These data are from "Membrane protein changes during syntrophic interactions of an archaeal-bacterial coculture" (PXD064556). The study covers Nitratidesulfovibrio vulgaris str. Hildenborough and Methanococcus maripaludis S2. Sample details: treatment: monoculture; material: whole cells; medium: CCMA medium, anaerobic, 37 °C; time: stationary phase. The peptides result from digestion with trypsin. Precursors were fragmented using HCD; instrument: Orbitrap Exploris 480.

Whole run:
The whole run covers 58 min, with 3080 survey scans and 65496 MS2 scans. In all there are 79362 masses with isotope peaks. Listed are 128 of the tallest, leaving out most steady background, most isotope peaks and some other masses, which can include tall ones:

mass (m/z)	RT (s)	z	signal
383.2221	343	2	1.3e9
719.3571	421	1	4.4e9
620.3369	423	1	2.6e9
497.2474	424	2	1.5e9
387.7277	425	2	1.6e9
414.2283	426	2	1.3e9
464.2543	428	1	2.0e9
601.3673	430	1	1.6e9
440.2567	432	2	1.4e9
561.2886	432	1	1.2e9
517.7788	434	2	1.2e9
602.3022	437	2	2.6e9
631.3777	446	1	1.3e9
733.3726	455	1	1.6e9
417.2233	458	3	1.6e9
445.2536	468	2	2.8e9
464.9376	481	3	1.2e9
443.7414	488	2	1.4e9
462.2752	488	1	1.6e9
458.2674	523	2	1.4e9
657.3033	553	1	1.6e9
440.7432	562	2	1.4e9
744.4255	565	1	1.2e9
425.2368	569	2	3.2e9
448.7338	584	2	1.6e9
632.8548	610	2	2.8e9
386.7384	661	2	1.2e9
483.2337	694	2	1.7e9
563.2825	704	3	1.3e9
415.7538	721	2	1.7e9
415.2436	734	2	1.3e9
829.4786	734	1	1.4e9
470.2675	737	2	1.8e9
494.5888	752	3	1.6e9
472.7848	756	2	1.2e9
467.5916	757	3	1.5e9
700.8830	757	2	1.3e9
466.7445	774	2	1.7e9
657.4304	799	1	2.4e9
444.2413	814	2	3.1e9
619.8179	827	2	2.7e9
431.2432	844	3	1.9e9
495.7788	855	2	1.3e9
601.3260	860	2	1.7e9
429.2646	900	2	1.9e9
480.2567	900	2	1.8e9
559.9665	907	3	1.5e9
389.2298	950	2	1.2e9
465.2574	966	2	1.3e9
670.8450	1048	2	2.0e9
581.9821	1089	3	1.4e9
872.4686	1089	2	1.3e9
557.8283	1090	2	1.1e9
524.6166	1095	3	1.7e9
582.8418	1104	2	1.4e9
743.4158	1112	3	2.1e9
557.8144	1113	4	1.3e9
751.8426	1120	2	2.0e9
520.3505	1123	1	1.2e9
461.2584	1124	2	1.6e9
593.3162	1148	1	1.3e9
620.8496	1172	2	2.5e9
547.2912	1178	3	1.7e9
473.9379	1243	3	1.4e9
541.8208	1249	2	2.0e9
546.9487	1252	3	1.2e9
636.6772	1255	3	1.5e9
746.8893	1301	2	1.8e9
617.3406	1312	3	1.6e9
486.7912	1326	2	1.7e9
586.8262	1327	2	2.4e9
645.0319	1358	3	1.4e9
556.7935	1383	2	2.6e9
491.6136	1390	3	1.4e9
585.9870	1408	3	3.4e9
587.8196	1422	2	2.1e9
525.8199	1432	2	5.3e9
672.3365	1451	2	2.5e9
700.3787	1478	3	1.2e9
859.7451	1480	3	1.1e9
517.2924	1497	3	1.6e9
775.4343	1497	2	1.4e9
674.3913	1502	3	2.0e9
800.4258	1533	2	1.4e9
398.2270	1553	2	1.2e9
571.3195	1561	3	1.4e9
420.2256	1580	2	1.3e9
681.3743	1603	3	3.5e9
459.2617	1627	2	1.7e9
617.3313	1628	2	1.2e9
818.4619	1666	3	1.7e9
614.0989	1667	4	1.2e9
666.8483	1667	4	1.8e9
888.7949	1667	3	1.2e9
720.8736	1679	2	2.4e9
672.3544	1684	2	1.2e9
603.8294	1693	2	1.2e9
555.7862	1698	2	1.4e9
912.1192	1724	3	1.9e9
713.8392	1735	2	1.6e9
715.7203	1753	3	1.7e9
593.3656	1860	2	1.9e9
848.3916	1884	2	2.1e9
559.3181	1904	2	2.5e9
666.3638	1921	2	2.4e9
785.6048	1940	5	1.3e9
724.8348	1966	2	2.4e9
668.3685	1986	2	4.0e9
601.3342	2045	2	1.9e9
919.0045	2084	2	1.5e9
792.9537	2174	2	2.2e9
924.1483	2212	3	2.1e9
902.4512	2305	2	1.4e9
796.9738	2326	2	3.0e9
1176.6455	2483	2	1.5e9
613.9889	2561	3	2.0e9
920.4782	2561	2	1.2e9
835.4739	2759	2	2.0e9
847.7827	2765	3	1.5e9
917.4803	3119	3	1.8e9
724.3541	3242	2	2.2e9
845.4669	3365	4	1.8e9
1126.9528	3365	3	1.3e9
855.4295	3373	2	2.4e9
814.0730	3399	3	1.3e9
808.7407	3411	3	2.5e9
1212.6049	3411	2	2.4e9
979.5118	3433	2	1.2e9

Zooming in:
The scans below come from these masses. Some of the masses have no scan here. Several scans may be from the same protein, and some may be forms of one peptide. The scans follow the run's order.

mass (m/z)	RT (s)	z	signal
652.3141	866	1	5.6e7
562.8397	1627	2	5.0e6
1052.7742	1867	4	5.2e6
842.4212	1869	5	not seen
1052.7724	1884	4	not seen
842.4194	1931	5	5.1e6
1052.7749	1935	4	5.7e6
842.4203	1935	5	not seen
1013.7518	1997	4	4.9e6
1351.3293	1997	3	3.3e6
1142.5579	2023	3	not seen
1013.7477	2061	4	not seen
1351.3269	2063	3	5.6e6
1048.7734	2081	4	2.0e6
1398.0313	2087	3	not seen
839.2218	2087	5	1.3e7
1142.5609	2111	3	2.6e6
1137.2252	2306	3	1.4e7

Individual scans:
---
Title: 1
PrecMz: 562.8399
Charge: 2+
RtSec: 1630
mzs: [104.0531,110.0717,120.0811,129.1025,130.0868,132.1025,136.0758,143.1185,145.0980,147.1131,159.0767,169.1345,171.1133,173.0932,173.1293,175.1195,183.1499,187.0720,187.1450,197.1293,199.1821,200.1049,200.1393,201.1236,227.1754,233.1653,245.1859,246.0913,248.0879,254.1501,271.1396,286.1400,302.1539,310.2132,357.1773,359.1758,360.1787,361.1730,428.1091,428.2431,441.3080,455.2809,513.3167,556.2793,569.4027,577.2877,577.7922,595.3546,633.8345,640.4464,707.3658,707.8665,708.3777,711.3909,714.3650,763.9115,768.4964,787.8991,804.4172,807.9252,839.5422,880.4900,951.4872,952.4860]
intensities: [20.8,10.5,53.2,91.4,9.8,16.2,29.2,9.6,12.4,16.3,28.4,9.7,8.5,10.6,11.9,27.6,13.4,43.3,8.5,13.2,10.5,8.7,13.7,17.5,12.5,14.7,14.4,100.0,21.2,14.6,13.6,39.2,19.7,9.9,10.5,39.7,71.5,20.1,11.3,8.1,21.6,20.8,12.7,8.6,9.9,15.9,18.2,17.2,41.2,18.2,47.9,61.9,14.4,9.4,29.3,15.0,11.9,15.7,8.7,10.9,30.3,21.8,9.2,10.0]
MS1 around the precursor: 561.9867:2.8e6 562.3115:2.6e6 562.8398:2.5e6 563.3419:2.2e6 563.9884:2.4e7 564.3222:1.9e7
Top candidate: DAVAQAKPVLL (confidence 99%)
From: Elongation factor 2 (fusA, Q6LXI2)
Peak assignments: 132.1025 -> y1, 159.0767 -> a2, 187.0720 -> b2, 227.1754 -> y2-H2O, 245.1859 -> y2, 286.1400 -> b3, 357.1773 -> b4, 441.3080 -> y4, 556.2793 -> b6, 569.4027 -> y5, 640.4464 -> y6, 768.4964 -> y7, 839.5422 -> y8, 880.4900 -> b9

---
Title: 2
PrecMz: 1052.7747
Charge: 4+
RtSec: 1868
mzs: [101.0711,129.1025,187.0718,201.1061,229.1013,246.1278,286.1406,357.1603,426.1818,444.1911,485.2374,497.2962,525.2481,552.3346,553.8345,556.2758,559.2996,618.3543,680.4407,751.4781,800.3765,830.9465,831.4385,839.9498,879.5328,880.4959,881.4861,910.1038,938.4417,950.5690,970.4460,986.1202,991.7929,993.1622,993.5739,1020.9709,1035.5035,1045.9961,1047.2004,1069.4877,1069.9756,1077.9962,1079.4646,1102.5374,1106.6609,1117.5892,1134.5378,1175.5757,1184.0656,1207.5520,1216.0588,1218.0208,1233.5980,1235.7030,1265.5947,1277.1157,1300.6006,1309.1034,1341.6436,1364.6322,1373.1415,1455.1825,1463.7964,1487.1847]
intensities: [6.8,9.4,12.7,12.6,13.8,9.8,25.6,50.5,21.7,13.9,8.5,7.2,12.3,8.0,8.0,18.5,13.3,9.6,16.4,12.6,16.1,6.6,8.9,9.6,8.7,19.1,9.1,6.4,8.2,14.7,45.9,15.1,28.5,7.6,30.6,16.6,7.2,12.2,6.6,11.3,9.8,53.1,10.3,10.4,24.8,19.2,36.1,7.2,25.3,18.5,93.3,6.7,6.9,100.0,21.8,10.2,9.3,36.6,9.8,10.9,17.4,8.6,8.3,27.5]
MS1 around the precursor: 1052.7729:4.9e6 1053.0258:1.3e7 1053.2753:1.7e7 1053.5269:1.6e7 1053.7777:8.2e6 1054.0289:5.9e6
Compared with scan 1, the neutral mass is about 3083.40 Da heavier. The peaks in common include that scan's b2, b3, b6 and b9.
Top candidate: DAVAQAKPVLLEPMQSVYINTPQDYM[+15.9949]GDGMKEINNRR (confidence 85%); DAVAQAKPVLLEPMQSVYINTPQDYMGDGM[+15.9949]KEINNRR (confidence 15%)
The peaks do not settle the modification site.
From: Elongation factor 2 (fusA, Q6LXI2)
Peak assignments (best match): 101.0711 -> Imm-Q, 187.0718 -> b2, 201.1061 -> int PM-CO, 229.1013 -> int PM, 286.1406 -> b3, 357.1603 -> int PMQ, 444.1911 -> int PMQS, 485.2374 -> b5, 497.2962 -> b10^2, 553.8345 -> b11^2, 556.2758 -> b6, 559.2996 -> y4, 618.3543 -> b12^2, 800.3765 -> y13^2, 830.9465 -> b16-H2O^2, 831.4385 -> b16-NH3^2, 839.9498 -> b16^2, 880.4959 -> b9, 938.4417 -> y16-CH4SO^2, 970.4460 -> y16^2, 991.7929 -> y25^3, 993.5739 -> b10, 1020.9709 -> y17^2, 1045.9961 -> y18-CH4SO^2, 1069.4877 -> y18-NH3^2, 1077.9962 -> y18^2, 1102.5374 -> y19-CH4SO^2, 1106.6609 -> b11, 1117.5892 -> y9, 1134.5378 -> y19^2, 1175.5757 -> y30^3, 1184.0656 -> y20-CH4SO^2, 1207.5520 -> y20-NH3^2, 1216.0588 -> y20^2, 1233.5980 -> y21-CH4SO^2, 1235.7030 -> b12, 1265.5947 -> y21^2, 1277.1157 -> y22-CH4SO^2, 1300.6006 -> y22-NH3^2, 1309.1034 -> y22^2, 1364.6322 -> y23-NH3^2, 1373.1415 -> y23^2, 1455.1825 -> y25-CH4SO^2, 1463.7964 -> b14, 1487.1847 -> y25^2

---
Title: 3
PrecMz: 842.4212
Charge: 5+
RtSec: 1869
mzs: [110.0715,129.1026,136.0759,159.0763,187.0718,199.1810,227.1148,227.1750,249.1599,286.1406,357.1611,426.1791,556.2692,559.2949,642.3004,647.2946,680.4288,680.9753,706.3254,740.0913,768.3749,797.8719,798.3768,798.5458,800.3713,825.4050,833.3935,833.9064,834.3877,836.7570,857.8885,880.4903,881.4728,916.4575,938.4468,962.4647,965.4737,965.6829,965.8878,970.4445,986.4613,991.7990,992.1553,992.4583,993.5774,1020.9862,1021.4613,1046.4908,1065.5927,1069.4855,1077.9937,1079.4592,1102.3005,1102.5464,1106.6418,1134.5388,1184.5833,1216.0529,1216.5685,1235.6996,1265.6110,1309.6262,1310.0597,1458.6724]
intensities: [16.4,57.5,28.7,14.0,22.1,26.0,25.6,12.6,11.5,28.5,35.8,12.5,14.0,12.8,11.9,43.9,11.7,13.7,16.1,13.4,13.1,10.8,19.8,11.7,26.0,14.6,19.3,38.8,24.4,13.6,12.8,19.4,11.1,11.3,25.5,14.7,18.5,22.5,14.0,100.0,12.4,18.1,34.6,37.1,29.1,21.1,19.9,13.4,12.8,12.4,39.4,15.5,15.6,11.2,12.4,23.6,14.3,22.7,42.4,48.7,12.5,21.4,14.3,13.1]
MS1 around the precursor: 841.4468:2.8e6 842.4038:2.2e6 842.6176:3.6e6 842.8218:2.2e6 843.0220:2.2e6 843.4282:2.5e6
Same neutral mass as scan 2, at another charge and at about the same time. Shared peaks include scan 2's y4, y13^2, y16^2, y18^2, y19^2, y20^2, y21^2 and y25^3.
Top candidate: DAVAQAKPVLLEPMQSVYINTPQDYM[+15.9949]GDGMKEINNRR (confidence 75%); DAVAQAKPVLLEPMQSVYINTPQDYMGDGM[+15.9949]KEINNRR (confidence 15%)
The peaks do not settle the modification site.
From: Elongation factor 2 (fusA, Q6LXI2)
Peak assignments (best match): 136.0759 -> Imm-Y, 159.0763 -> a2, 187.0718 -> b2, 286.1406 -> b3, 357.1611 -> int PMQ, 556.2692 -> b6, 559.2949 -> y4, 647.2946 -> y16^3, 680.9753 -> y17^3, 706.3254 -> int PMQSVY, 768.3749 -> y13-CH4SO^2, 800.3713 -> y13^2, 857.8885 -> y14^2, 880.4903 -> b9, 938.4468 -> y16-CH4SO^2, 970.4445 -> y16^2, 991.7990 -> y25^3, 993.5774 -> b10, 1069.4855 -> y18-NH3^2, 1077.9937 -> y18^2, 1106.6418 -> b11, 1134.5388 -> y19^2, 1216.0529 -> y20^2, 1235.6996 -> b12, 1265.6110 -> y21^2

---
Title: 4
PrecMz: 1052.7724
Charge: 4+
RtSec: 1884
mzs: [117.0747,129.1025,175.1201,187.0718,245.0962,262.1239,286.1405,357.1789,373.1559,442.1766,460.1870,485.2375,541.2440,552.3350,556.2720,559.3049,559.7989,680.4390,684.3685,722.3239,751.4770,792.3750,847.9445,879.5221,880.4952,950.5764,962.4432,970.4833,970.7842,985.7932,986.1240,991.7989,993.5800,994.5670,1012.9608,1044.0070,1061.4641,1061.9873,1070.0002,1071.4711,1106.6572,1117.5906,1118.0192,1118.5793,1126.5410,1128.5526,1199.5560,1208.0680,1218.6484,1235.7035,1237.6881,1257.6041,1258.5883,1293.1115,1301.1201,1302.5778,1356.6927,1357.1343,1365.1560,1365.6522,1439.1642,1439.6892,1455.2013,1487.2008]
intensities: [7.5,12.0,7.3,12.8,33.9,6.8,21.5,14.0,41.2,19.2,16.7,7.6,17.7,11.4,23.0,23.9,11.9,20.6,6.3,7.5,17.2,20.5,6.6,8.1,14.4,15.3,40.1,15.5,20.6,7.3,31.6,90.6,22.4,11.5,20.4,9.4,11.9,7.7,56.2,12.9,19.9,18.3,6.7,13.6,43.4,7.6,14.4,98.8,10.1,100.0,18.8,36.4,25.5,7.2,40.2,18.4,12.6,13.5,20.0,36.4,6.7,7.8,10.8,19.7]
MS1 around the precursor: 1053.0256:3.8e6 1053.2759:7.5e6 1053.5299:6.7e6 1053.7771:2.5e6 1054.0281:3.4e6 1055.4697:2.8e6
The same precursor as scan 2 and at about the same time. A modification may sit on another residue here, which would move the fragments between the two sites. Recurring here: that scan's b9, b10, b11, b12, y4, y9, y25^2 and y25^3.
Top candidate: DAVAQAKPVLLEPM[+15.9949]QSVYINTPQDYMGDGMKEINNRR (confidence 99%)
From: Elongation factor 2 (fusA, Q6LXI2)
Peak assignments: 175.1201 -> y1, 187.0718 -> b2, 245.0962 -> int PM[+15.9949], 286.1405 -> b3, 357.1789 -> b4, 373.1559 -> int PM[+15.9949]Q, 460.1870 -> int PM[+15.9949]QS, 485.2375 -> b5, 556.2720 -> b6, 559.3049 -> y4, 684.3685 -> b7, 722.3239 -> int PM[+15.9949]QSVY, 792.3750 -> y13^2, 847.9445 -> b16^2, 880.4952 -> b9, 962.4432 -> y16^2, 970.4833 -> b18-NH3^2, 991.7989 -> y25^3, 993.5800 -> b10, 1012.9608 -> y17^2, 1061.4641 -> y18-NH3^2, 1070.0002 -> y18^2, 1106.6572 -> b11, 1117.5906 -> y9, 1118.0192 -> y19-NH3^2, 1126.5410 -> y19^2, 1199.5560 -> y20-NH3^2, 1208.0680 -> y20^2, 1235.7035 -> b12, 1257.6041 -> y21^2, 1301.1201 -> y22^2, 1365.1560 -> y23^2, 1365.6522 -> y23^2 13C, 1455.2013 -> y25-CH4SO^2, 1487.2008 -> y25^2

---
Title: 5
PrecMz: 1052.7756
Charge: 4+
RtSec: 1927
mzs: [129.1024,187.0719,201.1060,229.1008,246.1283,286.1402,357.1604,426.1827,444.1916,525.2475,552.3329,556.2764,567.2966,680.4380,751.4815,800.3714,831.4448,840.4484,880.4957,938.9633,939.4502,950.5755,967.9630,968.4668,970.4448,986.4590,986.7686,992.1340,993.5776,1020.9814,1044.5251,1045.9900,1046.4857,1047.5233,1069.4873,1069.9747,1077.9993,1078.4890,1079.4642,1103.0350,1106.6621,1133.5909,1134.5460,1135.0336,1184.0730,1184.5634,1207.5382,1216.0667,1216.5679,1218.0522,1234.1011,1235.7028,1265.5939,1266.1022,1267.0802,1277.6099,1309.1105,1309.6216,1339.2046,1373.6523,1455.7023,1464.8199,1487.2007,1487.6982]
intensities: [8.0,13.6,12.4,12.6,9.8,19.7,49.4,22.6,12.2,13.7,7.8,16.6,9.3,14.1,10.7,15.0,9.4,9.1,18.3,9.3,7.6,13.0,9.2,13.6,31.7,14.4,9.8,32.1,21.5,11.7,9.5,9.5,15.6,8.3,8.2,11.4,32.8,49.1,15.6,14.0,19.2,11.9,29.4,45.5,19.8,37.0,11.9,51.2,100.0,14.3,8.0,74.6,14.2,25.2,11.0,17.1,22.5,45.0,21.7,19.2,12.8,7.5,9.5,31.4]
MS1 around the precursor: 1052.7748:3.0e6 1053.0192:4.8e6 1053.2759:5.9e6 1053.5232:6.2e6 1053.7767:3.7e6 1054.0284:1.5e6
Same precursor as scan 2. A modification may sit on another residue here, which would move the fragments between the two sites. Recurring here: that scan's y16^2, y17^2, y18^2, y19^2, y20^2, y21^2, y22^2 and y25^2.
Top candidate: DAVAQAKPVLLEPMQSVYINTPQDYMGDGM[+15.9949]KEINNRR (confidence 90%)
From: Elongation factor 2 (fusA, Q6LXI2)
Peak assignments: 187.0719 -> b2, 286.1402 -> b3, 357.1604 -> int PMQ, 444.1916 -> int PMQS, 556.2764 -> b6, 567.2966 -> y9^2, 800.3714 -> y13^2, 831.4448 -> b16-NH3^2, 880.4957 -> b9, 970.4448 -> y16^2, 993.5776 -> b10, 1020.9814 -> y17^2, 1045.9900 -> y18-CH4SO^2, 1046.4857 -> y18-CH4SO^2 13C, 1069.4873 -> y18-NH3^2, 1077.9993 -> y18^2, 1106.6621 -> b11, 1133.5909 -> y9, 1134.5460 -> y19^2, 1184.0730 -> y20-CH4SO^2, 1207.5382 -> y20-NH3^2, 1216.0667 -> y20^2, 1216.5679 -> y20^2 13C, 1235.7028 -> b12, 1265.5939 -> y21^2, 1266.1022 -> y21^2 13C, 1309.1105 -> y22^2, 1309.6216 -> y22^2 13C, 1487.2007 -> y25^2, 1487.6982 -> y25^2 13C

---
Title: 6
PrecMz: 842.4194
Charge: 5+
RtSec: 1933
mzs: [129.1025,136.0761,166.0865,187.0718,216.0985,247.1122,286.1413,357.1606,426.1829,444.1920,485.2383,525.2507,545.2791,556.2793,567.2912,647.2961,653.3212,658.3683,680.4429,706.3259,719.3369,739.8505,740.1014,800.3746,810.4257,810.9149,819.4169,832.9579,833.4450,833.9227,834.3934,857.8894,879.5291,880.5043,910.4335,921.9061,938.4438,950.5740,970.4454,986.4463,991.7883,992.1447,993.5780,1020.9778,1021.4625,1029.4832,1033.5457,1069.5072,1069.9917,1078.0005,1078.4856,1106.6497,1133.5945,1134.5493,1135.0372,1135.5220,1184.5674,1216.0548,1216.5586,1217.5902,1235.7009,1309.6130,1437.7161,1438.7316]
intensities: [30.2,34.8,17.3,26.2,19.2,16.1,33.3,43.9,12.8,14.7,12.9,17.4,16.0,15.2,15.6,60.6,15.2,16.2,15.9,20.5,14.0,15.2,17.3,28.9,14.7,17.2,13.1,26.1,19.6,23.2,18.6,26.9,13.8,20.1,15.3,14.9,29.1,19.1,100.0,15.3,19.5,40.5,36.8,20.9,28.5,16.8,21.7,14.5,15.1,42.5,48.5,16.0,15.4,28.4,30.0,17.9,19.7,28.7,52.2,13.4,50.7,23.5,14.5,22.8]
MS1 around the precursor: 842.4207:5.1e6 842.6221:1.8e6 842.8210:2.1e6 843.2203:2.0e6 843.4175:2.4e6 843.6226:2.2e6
The same neutral mass as scan 4, at another charge. A modification may sit on another residue here, which would move the fragments between the two sites. Recurring here: that scan's b3, b5, b6, b9, b10, b11, b12 and y25^3.
Top candidate: DAVAQAKPVLLEPMQSVYINTPQDYMGDGM[+15.9949]KEINNRR (confidence 98%)
From: Elongation factor 2 (fusA, Q6LXI2)
Peak assignments: 136.0761 -> Imm-Y, 187.0718 -> b2, 216.0985 -> int QS, 286.1413 -> b3, 357.1606 -> int PMQ, 444.1920 -> int PMQS, 485.2383 -> b5, 556.2793 -> b6, 567.2912 -> y9^2, 647.2961 -> y16^3, 653.3212 -> y11^2, 658.3683 -> b13-NH3^2, 706.3259 -> int PMQSVY, 800.3746 -> y13^2, 819.4169 -> y36^5, 857.8894 -> y14^2, 880.5043 -> b9, 921.9061 -> y15^2, 938.4438 -> y16-CH4SO^2, 970.4454 -> y16^2, 991.7883 -> y25^3, 993.5780 -> b10, 1020.9778 -> y17^2, 1078.0005 -> y18^2, 1106.6497 -> b11, 1133.5945 -> y9, 1134.5493 -> y19^2, 1216.0548 -> y20^2, 1216.5586 -> y20^2 13C, 1235.7009 -> b12

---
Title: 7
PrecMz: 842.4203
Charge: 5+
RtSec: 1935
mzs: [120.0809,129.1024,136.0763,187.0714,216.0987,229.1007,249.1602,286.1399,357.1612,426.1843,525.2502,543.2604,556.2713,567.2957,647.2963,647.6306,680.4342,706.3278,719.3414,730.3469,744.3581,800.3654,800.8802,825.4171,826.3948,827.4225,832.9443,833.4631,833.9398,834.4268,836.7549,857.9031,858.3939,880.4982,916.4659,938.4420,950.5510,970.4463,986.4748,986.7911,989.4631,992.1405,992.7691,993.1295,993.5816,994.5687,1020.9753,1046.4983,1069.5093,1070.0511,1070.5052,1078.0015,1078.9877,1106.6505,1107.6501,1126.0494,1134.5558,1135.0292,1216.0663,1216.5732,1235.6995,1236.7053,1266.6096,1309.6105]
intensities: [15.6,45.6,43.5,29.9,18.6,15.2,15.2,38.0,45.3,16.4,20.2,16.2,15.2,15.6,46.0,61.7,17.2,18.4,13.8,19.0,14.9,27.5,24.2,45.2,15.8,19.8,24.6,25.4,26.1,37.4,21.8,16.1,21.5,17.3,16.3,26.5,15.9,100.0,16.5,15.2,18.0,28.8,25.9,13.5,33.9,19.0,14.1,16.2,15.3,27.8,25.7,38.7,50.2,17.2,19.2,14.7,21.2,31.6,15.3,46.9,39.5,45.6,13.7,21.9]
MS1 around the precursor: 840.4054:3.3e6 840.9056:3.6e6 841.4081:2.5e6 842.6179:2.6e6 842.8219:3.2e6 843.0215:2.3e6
The same precursor as scan 6 and at about the same time. The peaks in common include scan 6's b12, y9^2, y13^2, y16^2, y16^3, y17^2, y18^2 and y20^2.
Top candidate: DAVAQAKPVLLEPMQSVYINTPQDYMGDGM[+15.9949]KEINNRR (confidence 80%); DAVAQAKPVLLEPMQSVYINTPQDYM[+15.9949]GDGMKEINNRR (confidence 5%)
The peaks do not settle the modification site.
From: Elongation factor 2 (fusA, Q6LXI2)
Peak assignments (best match): 136.0763 -> Imm-Y, 187.0714 -> b2, 286.1399 -> b3, 357.1612 -> int PMQ, 543.2604 -> int PMQSV, 556.2713 -> b6, 567.2957 -> y9^2, 647.2963 -> y16^3, 647.6306 -> y16^3 13C, 706.3278 -> int PMQSVY, 800.3654 -> y13^2, 880.4982 -> b9, 938.4420 -> y16-CH4SO^2, 970.4463 -> y16^2, 993.5816 -> b10, 1020.9753 -> y17^2, 1078.0015 -> y18^2, 1106.6505 -> b11, 1107.6501 -> b11 13C, 1216.0663 -> y20^2, 1235.6995 -> b12, 1236.7053 -> b12 13C

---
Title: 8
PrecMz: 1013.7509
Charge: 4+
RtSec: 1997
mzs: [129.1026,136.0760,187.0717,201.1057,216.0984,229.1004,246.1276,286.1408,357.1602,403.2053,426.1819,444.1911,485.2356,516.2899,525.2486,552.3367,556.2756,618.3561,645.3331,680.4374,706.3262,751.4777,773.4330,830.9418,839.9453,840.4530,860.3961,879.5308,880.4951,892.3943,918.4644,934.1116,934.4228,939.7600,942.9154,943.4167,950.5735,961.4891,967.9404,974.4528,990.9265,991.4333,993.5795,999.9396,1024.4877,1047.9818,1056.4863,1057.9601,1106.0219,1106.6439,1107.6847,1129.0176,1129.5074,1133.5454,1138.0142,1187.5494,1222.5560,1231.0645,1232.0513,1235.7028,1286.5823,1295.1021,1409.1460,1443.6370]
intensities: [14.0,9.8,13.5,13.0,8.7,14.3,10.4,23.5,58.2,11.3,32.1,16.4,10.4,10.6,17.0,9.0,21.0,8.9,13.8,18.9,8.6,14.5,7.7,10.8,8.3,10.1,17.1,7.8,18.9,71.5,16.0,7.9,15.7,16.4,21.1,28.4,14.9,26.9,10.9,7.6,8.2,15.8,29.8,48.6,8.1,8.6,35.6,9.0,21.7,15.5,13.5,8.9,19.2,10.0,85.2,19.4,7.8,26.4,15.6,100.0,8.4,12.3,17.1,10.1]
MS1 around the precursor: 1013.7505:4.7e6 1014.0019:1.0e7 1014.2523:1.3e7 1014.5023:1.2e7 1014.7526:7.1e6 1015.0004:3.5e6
Relative to scan 4, the neutral mass is about 156.09 Da lighter. The peaks in common include scan 4's b2, b3, b5, b6, b9, b10, b11 and b12. Shifted by that mass, divided by the ion's charge: scan 4's y9 to 961.4891 (y8 here), y25^2 to 1409.1460 (y24^2 here), y25^3 to 939.7600 (y24^3 here).
Top candidate: DAVAQAKPVLLEPMQSVYINTPQDYM[+15.9949]GDGMKEINNR (confidence 99%)
From: Elongation factor 2 (fusA, Q6LXI2)
Peak assignments: 136.0760 -> Imm-Y, 187.0717 -> b2, 201.1057 -> int PM-CO, 216.0984 -> int QS, 229.1004 -> int PM, 286.1408 -> b3, 357.1602 -> int PMQ, 403.2053 -> y3, 444.1911 -> int PMQS, 485.2356 -> b5, 516.2899 -> y4, 556.2756 -> b6, 618.3561 -> b12^2, 645.3331 -> y5, 706.3262 -> int PMQSVY, 773.4330 -> y6, 830.9418 -> b16-H2O^2, 839.9453 -> b16^2, 840.4530 -> b16^2 13C, 860.3961 -> y15-CH4SO^2, 880.4951 -> b9, 892.3943 -> y15^2, 939.7600 -> y24^3, 942.9154 -> y16^2, 943.4167 -> y16^2 13C, 961.4891 -> y8, 967.9404 -> y17-CH4SO^2, 990.9265 -> y17-H2O^2, 991.4333 -> y17-NH3^2, 993.5795 -> b10, 999.9396 -> y17^2, 1024.4877 -> y18-CH4SO^2, 1047.9818 -> y18-NH3^2, 1056.4863 -> y18^2, 1106.0219 -> y19-CH4SO^2, 1106.6439 -> b11, 1129.0176 -> y19-H2O^2, 1129.5074 -> y19-NH3^2, 1133.5454 -> y10, 1138.0142 -> y19^2, 1187.5494 -> y20^2, 1222.5560 -> y21-NH3^2, 1231.0645 -> y21^2, 1235.7028 -> b12, 1286.5823 -> y22-NH3^2, 1295.1021 -> y22^2, 1409.1460 -> y24^2, 1443.6370 -> y12

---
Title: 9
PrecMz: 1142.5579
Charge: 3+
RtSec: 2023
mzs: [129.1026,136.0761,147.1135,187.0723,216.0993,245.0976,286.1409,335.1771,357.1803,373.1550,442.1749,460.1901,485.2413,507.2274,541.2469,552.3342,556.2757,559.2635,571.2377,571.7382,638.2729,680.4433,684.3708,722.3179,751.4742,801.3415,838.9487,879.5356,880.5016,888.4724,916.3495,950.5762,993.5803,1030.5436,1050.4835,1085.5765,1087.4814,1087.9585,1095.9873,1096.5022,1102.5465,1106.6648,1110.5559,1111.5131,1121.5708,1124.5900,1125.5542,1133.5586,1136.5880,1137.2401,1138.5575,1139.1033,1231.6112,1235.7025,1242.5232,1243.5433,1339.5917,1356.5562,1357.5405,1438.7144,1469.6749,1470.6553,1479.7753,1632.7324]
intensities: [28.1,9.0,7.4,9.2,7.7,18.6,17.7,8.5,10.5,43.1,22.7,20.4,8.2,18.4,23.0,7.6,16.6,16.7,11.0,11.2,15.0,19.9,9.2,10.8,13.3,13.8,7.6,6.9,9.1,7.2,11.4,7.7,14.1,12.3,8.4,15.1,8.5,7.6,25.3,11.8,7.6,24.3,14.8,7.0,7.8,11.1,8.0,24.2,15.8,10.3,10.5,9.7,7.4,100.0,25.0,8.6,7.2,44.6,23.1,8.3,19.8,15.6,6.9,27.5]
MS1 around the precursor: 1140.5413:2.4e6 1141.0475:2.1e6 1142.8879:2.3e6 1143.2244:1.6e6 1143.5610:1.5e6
Against scan 8, the neutral mass is about 626.32 Da lighter. Shared peaks include that scan's b2, b3, b5, b6, b9, b10, b11 and b12. Shifted by that mass, divided by the ion's charge: that scan's y6 to 147.1135 (y1 here), y10 to 507.2274 (y5 here), y24^2 to 1095.9873 (y19^2 here).
Top candidate: DAVAQAKPVLLEPM[+15.9949]QSVYINTPQDYMGDGMK (confidence 99%)
From: Elongation factor 2 (fusA, Q6LXI2)
Peak assignments: 129.1026 -> y1-H2O, 136.0761 -> Imm-Y, 147.1135 -> y1, 187.0723 -> b2, 216.0993 -> int QS, 245.0976 -> int PM[+15.9949], 286.1409 -> b3, 335.1771 -> y3, 357.1803 -> b4, 373.1550 -> int PM[+15.9949]Q, 460.1901 -> int PM[+15.9949]QS, 485.2413 -> b5, 507.2274 -> y5, 556.2757 -> b6, 571.2377 -> y10^2, 571.7382 -> y10^2 13C, 638.2729 -> y6, 684.3708 -> b7, 722.3179 -> int PM[+15.9949]QSVY, 801.3415 -> y7, 838.9487 -> b16-H2O^2, 880.5016 -> b9, 888.4724 -> b17-H2O^2, 916.3495 -> y8, 993.5803 -> b10, 1087.4814 -> y19-NH3^2, 1095.9873 -> y19^2, 1106.6648 -> b11, 1235.7025 -> b12, 1242.5232 -> y11, 1356.5562 -> y12, 1469.6749 -> y13, 1479.7753 -> b14, 1632.7324 -> y14

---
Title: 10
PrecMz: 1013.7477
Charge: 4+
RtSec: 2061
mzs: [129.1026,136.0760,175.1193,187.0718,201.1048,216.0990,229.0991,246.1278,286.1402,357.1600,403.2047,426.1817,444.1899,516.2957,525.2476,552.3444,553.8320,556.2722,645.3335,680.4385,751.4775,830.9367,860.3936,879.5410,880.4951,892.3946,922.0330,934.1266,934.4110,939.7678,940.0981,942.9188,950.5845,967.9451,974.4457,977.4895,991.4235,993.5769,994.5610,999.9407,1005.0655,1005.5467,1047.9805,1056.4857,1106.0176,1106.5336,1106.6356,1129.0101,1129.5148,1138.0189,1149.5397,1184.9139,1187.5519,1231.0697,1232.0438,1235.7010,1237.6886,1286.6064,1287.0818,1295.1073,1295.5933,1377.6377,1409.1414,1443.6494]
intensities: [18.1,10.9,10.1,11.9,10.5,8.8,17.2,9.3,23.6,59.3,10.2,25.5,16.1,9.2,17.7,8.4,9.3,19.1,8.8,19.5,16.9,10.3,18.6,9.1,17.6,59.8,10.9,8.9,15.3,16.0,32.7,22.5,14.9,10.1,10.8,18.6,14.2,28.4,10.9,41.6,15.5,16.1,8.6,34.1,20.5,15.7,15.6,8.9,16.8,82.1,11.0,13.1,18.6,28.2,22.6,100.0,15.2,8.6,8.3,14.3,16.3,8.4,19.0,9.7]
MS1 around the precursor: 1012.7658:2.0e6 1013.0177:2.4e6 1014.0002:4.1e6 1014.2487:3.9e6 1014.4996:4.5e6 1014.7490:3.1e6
The same precursor as scan 8. A modification may sit on another residue here, which would move the fragments between the two sites. Shared peaks include scan 8's y17^2, y18^2, y19^2, y20^2, y21^2, y22^2, y24^2 and y24^3.
Top candidate: DAVAQAKPVLLEPMQSVYINTPQDYMGDGM[+15.9949]KEINNR (confidence 99%)
From: Elongation factor 2 (fusA, Q6LXI2)
Peak assignments: 136.0760 -> Imm-Y, 175.1193 -> y1, 187.0718 -> b2, 216.0990 -> int QS, 286.1402 -> b3, 357.1600 -> int PMQ, 403.2047 -> y3, 444.1899 -> int PMQS, 516.2957 -> y4, 552.3444 -> int PVLLE, 553.8320 -> b11^2, 556.2722 -> b6, 645.3335 -> y5, 830.9367 -> b16-H2O^2, 860.3936 -> y15-CH4SO^2, 880.4951 -> b9, 892.3946 -> y15^2, 934.4110 -> y16-NH3^2, 939.7678 -> y24^3, 940.0981 -> y24^3 13C, 942.9188 -> y16^2, 967.9451 -> y17-CH4SO^2, 977.4895 -> y8, 991.4235 -> y17-NH3^2, 993.5769 -> b10, 999.9407 -> y17^2, 1047.9805 -> y18-NH3^2, 1056.4857 -> y18^2, 1106.0176 -> y19-CH4SO^2, 1129.0101 -> y19-H2O^2, 1129.5148 -> y19-NH3^2, 1138.0189 -> y19^2, 1149.5397 -> y10, 1187.5519 -> y20^2, 1231.0697 -> y21^2, 1235.7010 -> b12, 1295.1073 -> y22^2, 1409.1414 -> y24^2, 1443.6494 -> y12

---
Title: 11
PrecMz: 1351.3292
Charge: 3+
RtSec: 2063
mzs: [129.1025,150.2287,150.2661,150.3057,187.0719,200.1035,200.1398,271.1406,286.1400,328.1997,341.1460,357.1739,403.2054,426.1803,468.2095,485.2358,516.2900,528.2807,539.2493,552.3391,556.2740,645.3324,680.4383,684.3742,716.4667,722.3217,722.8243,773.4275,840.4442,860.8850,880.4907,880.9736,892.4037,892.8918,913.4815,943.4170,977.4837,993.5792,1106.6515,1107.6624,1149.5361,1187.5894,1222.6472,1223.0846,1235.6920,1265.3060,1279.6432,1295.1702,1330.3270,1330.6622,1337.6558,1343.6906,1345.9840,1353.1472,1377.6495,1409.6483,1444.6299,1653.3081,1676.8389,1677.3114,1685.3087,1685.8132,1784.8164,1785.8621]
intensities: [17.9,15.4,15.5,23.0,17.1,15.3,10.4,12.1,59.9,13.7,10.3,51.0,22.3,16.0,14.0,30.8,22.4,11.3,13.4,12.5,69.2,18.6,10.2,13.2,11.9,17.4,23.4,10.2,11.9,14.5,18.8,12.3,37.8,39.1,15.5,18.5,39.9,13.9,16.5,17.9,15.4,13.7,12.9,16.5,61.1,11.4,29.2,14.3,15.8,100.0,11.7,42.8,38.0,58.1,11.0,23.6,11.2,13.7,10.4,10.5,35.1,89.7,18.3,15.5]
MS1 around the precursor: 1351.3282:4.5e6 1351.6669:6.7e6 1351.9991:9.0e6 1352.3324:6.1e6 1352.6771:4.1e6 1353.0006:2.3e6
Same neutral mass as scan 10, at another charge and at about the same time. The peaks in common include scan 10's b9, b10, b12, y3, y4, y5, y8 and y10.
Top candidate: DAVAQAKPVLLEPMQSVYINTPQDYMGDGM[+15.9949]KEINNR (confidence 99%)
From: Elongation factor 2 (fusA, Q6LXI2)
Peak assignments: 187.0719 -> b2, 271.1406 -> int AQA, 286.1400 -> b3, 328.1997 -> int QAK, 341.1460 -> int PQD, 357.1739 -> b4, 403.2054 -> y3, 468.2095 -> b5-NH3, 485.2358 -> b5, 516.2900 -> y4, 528.2807 -> a6, 539.2493 -> b6-NH3, 552.3391 -> int PVLLE, 556.2740 -> b6, 645.3324 -> y5, 684.3742 -> b7, 722.3217 -> y12^2, 722.8243 -> y12^2 13C, 773.4275 -> y6, 880.4907 -> b9, 880.9736 -> b17-NH3^2, 913.4815 -> y8-CH4SO, 977.4837 -> y8, 993.5792 -> b10, 1106.6515 -> b11, 1107.6624 -> b11 13C, 1149.5361 -> y10, 1235.6920 -> b12

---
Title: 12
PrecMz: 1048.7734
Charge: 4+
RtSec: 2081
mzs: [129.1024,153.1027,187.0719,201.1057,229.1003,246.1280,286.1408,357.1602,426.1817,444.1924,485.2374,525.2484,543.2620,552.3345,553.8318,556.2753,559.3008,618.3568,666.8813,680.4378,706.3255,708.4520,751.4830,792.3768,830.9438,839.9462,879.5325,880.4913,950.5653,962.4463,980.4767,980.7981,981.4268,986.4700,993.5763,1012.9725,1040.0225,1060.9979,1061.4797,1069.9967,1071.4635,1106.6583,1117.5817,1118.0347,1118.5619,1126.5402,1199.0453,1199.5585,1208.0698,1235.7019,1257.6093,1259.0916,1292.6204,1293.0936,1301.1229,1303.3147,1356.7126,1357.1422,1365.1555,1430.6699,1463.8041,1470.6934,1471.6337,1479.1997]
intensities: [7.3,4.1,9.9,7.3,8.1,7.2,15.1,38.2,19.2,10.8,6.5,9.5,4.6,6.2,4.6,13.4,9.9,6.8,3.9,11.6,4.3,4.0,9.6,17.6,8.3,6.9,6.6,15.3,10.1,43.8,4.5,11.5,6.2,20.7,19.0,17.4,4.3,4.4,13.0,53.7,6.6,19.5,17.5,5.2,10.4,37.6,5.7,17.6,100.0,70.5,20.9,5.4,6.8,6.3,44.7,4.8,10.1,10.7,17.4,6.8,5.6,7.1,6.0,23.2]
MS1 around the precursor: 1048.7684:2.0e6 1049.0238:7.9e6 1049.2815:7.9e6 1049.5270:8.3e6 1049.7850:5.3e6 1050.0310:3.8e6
Relative to scan 4, this peptide measures about 16.00 Da lighter. Shared peaks include that scan's y16^2, y17^2, y18^2, y19^2, y20^2, y21^2, y22^2 and y23^2. Moved by the same mass, divided by the ion's charge: that scan's b16^2 to 839.9462, y25^2 to 1479.1997, y25^3 to 986.4700.
Top candidate: DAVAQAKPVLLEPMQSVYINTPQDYMGDGMKEINNRR (confidence 99%)
From: Elongation factor 2 (fusA, Q6LXI2)
Peak assignments: 187.0719 -> b2, 201.1057 -> int PM-CO, 229.1003 -> int PM, 286.1408 -> b3, 357.1602 -> int PMQ, 444.1924 -> int PMQS, 485.2374 -> b5, 543.2620 -> int PMQSV, 553.8318 -> b11^2, 556.2753 -> b6, 559.3008 -> y4, 618.3568 -> b12^2, 666.8813 -> b13^2, 706.3255 -> int PMQSVY, 792.3768 -> y13^2, 830.9438 -> b16-H2O^2, 839.9462 -> b16^2, 880.4913 -> b9, 962.4463 -> y16^2, 986.4700 -> y25^3, 993.5763 -> b10, 1012.9725 -> y17^2, 1060.9979 -> y18-H2O^2, 1061.4797 -> y18-NH3^2, 1069.9967 -> y18^2, 1106.6583 -> b11, 1117.5817 -> y9, 1118.0347 -> y19-NH3^2, 1126.5402 -> y19^2, 1199.5585 -> y20-NH3^2, 1208.0698 -> y20^2, 1235.7019 -> b12, 1257.6093 -> y21^2, 1292.6204 -> y22-NH3^2, 1301.1229 -> y22^2, 1365.1555 -> y23^2, 1430.6699 -> y24^2, 1463.8041 -> b14, 1470.6934 -> y25-NH3^2, 1479.1997 -> y25^2

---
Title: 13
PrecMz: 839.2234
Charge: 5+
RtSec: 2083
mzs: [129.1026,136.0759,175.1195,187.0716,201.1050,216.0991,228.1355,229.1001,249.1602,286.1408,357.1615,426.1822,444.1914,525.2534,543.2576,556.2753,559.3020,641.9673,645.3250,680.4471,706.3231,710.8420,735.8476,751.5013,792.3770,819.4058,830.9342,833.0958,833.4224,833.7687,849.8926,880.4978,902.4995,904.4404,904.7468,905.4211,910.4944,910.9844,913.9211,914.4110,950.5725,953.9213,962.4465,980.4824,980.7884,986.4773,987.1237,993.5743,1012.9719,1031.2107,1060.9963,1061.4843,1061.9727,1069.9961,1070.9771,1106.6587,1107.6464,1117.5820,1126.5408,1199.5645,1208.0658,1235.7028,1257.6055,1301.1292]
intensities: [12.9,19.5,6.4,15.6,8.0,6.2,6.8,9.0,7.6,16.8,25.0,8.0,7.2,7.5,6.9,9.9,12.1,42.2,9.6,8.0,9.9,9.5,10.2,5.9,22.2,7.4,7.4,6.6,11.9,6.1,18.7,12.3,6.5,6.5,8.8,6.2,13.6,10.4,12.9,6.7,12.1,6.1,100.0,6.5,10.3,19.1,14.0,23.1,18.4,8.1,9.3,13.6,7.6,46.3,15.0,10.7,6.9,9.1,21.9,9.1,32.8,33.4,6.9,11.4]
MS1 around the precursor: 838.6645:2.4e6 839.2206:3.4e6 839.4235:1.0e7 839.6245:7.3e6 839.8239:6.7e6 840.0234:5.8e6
Same neutral mass as scan 12, at another charge and at about the same time. Shared peaks include scan 12's y16^2, y17^2, y18^2, y19^2, y20^2, y21^2, y22^2 and y25^3.
Top candidate: DAVAQAKPVLLEPMQSVYINTPQDYMGDGMKEINNRR (confidence 99%)
From: Elongation factor 2 (fusA, Q6LXI2)
Peak assignments: 136.0759 -> Imm-Y, 175.1195 -> y1, 187.0716 -> b2, 201.1050 -> int PM-CO, 216.0991 -> int QS, 228.1355 -> int IN, 229.1001 -> int PM, 286.1408 -> b3, 357.1615 -> int PMQ, 444.1914 -> int PMQS, 543.2576 -> int PMQSV, 556.2753 -> b6, 559.3020 -> y4, 641.9673 -> y16^3, 645.3250 -> y11^2, 706.3231 -> int PMQSVY, 710.8420 -> y12^2, 792.3770 -> y13^2, 830.9342 -> b16-H2O^2, 849.8926 -> y14^2, 880.4978 -> b9, 913.9211 -> y15^2, 962.4465 -> y16^2, 986.4773 -> y25^3, 993.5743 -> b10, 1012.9719 -> y17^2, 1060.9963 -> y18-H2O^2, 1061.4843 -> y18-NH3^2, 1069.9961 -> y18^2, 1106.6587 -> b11, 1117.5820 -> y9, 1126.5408 -> y19^2, 1199.5645 -> y20-NH3^2, 1208.0658 -> y20^2, 1235.7028 -> b12, 1257.6055 -> y21^2, 1301.1292 -> y22^2

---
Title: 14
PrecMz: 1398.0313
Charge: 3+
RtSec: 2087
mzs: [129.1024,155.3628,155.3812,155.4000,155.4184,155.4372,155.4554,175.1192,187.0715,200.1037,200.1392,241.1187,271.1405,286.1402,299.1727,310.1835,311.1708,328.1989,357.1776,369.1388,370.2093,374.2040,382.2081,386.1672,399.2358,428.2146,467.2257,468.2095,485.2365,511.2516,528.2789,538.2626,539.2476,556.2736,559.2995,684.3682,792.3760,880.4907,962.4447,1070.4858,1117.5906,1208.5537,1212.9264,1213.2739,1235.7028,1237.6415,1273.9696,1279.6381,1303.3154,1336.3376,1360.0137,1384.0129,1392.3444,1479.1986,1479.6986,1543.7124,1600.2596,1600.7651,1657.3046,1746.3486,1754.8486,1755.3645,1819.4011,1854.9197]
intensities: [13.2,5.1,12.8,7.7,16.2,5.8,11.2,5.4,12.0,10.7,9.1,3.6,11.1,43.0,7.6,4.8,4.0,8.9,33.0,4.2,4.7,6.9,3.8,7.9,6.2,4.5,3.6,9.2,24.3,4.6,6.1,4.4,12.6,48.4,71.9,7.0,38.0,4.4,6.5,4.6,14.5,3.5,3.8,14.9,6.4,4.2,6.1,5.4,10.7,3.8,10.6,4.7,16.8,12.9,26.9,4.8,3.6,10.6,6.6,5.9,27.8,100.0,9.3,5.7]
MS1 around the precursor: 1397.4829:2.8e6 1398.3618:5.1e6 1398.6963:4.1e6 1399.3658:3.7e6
Same neutral mass as scan 12, in a different charge state and at about the same time. Recurring here: scan 12's b5, b6, b9, b12, y9, y13^2, y16^2 and y25^2.
Top candidate: DAVAQAKPVLLEPMQSVYINTPQDYMGDGMKEINNRR (confidence 90%)
From: Elongation factor 2 (fusA, Q6LXI2)
Peak assignments: 175.1192 -> y1, 187.0715 -> b2, 200.1037 -> int AQ, 200.1392 -> int AK, 271.1405 -> int AQA, 286.1402 -> b3, 299.1727 -> int VAQ, 328.1989 -> int QAK, 357.1776 -> b4, 370.2093 -> int AVAQ, 382.2081 -> b8-H2O^2, 399.2358 -> int AQAK, 467.2257 -> b5-H2O, 468.2095 -> b5-NH3, 485.2365 -> b5, 528.2789 -> a6, 538.2626 -> b6-H2O, 539.2476 -> b6-NH3, 556.2736 -> b6, 684.3682 -> b7, 792.3760 -> y13^2, 880.4907 -> b9, 962.4447 -> y16^2, 1117.5906 -> y9, 1235.7028 -> b12, 1392.3444 -> prec-NH3^3, 1479.1986 -> y25^2, 1479.6986 -> y25^2 13C, 1543.7124 -> y26^2, 1600.2596 -> y27^2, 1600.7651 -> y27^2 13C, 1746.3486 -> y30-NH3^2, 1754.8486 -> y30^2, 1755.3645 -> y30^2 13C

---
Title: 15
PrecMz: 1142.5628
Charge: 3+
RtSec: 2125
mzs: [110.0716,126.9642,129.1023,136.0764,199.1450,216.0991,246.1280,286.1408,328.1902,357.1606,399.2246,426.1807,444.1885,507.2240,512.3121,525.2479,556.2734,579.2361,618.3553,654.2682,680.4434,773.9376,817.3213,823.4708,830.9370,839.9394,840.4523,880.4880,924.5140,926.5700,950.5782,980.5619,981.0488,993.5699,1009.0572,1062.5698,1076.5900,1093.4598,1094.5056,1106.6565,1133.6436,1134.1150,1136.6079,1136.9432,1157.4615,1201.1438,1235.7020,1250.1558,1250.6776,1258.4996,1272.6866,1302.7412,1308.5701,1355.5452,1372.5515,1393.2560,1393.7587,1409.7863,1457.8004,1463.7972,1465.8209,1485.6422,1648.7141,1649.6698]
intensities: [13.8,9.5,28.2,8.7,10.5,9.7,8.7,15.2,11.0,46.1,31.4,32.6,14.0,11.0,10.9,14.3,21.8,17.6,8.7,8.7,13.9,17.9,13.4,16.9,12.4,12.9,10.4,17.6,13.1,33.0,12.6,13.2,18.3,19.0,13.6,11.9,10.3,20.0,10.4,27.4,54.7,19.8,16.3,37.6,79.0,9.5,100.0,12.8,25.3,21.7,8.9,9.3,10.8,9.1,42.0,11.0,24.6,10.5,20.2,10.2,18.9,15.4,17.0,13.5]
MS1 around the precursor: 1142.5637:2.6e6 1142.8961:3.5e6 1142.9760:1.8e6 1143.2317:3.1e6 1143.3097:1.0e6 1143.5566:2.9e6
The same precursor as scan 9, but 2 min later. A modification may sit on another residue here, which would move the fragments between the two sites. Shared peaks include that scan's b3, b6, b9, b10, b11, b12 and y5.
Top candidate: DAVAQAKPVLLEPMQSVYINTPQDYM[+15.9949]GDGMK (confidence 95%)
From: Elongation factor 2 (fusA, Q6LXI2)
Peak assignments: 129.1023 -> y1-H2O, 136.0764 -> Imm-Y, 286.1408 -> b3, 357.1606 -> int PMQ, 444.1885 -> int PMQS, 507.2240 -> y5, 556.2734 -> b6, 579.2361 -> y10^2, 618.3553 -> b12^2, 654.2682 -> y6, 817.3213 -> y7, 830.9370 -> b16-H2O^2, 839.9394 -> b16^2, 880.4880 -> b9, 993.5699 -> b10, 1093.4598 -> y10-CH4SO, 1106.6565 -> b11, 1157.4615 -> y10, 1235.7020 -> b12, 1258.4996 -> y11, 1355.5452 -> y12-NH3, 1372.5515 -> y12, 1463.7972 -> b14, 1485.6422 -> y13, 1648.7141 -> y14

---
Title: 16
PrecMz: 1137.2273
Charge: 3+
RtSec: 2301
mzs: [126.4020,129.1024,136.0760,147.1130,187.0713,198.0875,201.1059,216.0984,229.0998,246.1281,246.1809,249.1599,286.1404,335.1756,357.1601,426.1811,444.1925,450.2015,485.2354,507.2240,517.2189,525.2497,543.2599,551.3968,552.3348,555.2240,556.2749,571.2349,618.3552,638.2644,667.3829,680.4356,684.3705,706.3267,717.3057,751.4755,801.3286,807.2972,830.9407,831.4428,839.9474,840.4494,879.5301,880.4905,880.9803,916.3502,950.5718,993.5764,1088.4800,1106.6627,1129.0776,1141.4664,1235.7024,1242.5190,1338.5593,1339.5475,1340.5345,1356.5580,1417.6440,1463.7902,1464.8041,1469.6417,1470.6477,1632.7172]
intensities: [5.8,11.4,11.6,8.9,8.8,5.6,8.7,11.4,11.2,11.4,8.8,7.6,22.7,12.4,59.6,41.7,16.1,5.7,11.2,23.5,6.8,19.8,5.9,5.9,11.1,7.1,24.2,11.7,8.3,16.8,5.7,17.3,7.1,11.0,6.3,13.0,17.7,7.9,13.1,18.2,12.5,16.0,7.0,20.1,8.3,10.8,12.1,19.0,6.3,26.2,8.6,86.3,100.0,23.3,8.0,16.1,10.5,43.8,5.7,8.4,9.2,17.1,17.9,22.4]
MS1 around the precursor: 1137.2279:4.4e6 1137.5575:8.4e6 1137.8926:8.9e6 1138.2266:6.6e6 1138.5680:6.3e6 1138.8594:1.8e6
Against scan 9, this peptide measures about 15.99 Da lighter. Shared peaks include that scan's y5, y6, y7, y8, y10^2, y11, y12 and y14. Moved by the same mass: scan 9's b14 to 1463.7902.
Top candidate: DAVAQAKPVLLEPMQSVYINTPQDYMGDGMK (confidence 99%)
From: Elongation factor 2 (fusA, Q6LXI2)
Peak assignments: 129.1024 -> y1-H2O, 136.0760 -> Imm-Y, 147.1130 -> y1, 187.0713 -> b2, 198.0875 -> int QS-H2O, 201.1059 -> int PM-CO, 216.0984 -> int QS, 229.0998 -> int PM, 286.1404 -> b3, 335.1756 -> y3, 357.1601 -> int PMQ, 444.1925 -> int PMQS, 450.2015 -> y4, 485.2354 -> b5, 507.2240 -> y5, 543.2599 -> int PMQSV, 556.2749 -> b6, 571.2349 -> y10^2, 618.3552 -> b12^2, 638.2644 -> y6, 684.3705 -> b7, 706.3267 -> int PMQSVY, 801.3286 -> y7, 830.9407 -> b16-H2O^2, 831.4428 -> b16-H2O^2 13C, 839.9474 -> b16^2, 840.4494 -> b16^2 13C, 880.4905 -> b9, 916.3502 -> y8, 993.5764 -> b10, 1106.6627 -> b11, 1141.4664 -> y10, 1235.7024 -> b12, 1242.5190 -> y11, 1338.5593 -> y12-H2O, 1356.5580 -> y12, 1463.7902 -> b14, 1464.8041 -> b14 13C, 1469.6417 -> y13, 1470.6477 -> y13 13C, 1632.7172 -> y14

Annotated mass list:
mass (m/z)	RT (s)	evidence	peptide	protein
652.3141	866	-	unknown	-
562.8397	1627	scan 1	DAVAQAKPVLL	fusA
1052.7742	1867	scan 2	DAVAQAKPVLLEPMQSVYINTPQDYM[+15.9949]GDGMKEINNRR (site uncertain)	fusA
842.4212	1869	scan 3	DAVAQAKPVLLEPMQSVYINTPQDYM[+15.9949]GDGMKEINNRR (site uncertain)	fusA
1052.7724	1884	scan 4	DAVAQAKPVLLEPM[+15.9949]QSVYINTPQDYMGDGMKEINNRR	fusA
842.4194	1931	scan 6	DAVAQAKPVLLEPMQSVYINTPQDYMGDGM[+15.9949]KEINNRR	fusA
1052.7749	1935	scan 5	DAVAQAKPVLLEPMQSVYINTPQDYMGDGM[+15.9949]KEINNRR	fusA
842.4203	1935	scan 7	DAVAQAKPVLLEPMQSVYINTPQDYMGDGM[+15.9949]KEINNRR (site uncertain)	fusA
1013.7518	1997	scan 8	DAVAQAKPVLLEPMQSVYINTPQDYM[+15.9949]GDGMKEINNR	fusA
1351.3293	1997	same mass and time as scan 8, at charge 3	DAVAQAKPVLLEPMQSVYINTPQDYM[+15.9949]GDGMKEINNR	fusA
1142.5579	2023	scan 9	DAVAQAKPVLLEPM[+15.9949]QSVYINTPQDYMGDGMK	fusA
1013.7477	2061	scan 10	DAVAQAKPVLLEPMQSVYINTPQDYMGDGM[+15.9949]KEINNR	fusA
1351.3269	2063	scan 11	DAVAQAKPVLLEPMQSVYINTPQDYMGDGM[+15.9949]KEINNR	fusA
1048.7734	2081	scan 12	DAVAQAKPVLLEPMQSVYINTPQDYMGDGMKEINNRR	fusA
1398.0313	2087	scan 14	DAVAQAKPVLLEPMQSVYINTPQDYMGDGMKEINNRR	fusA
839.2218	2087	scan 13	DAVAQAKPVLLEPMQSVYINTPQDYMGDGMKEINNRR	fusA
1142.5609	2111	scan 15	DAVAQAKPVLLEPMQSVYINTPQDYM[+15.9949]GDGMK	fusA
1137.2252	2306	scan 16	DAVAQAKPVLLEPMQSVYINTPQDYMGDGMK	fusA

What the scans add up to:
- Scans 1, 2, 3, 4, 5, 6, 7, 8, 9, 10, 11, 12, 13, 14, 15 and 16: 4 peptides of Elongation factor 2 (fusA, Q6LXI2). These scans cover residues 619-655 of its 727 residues.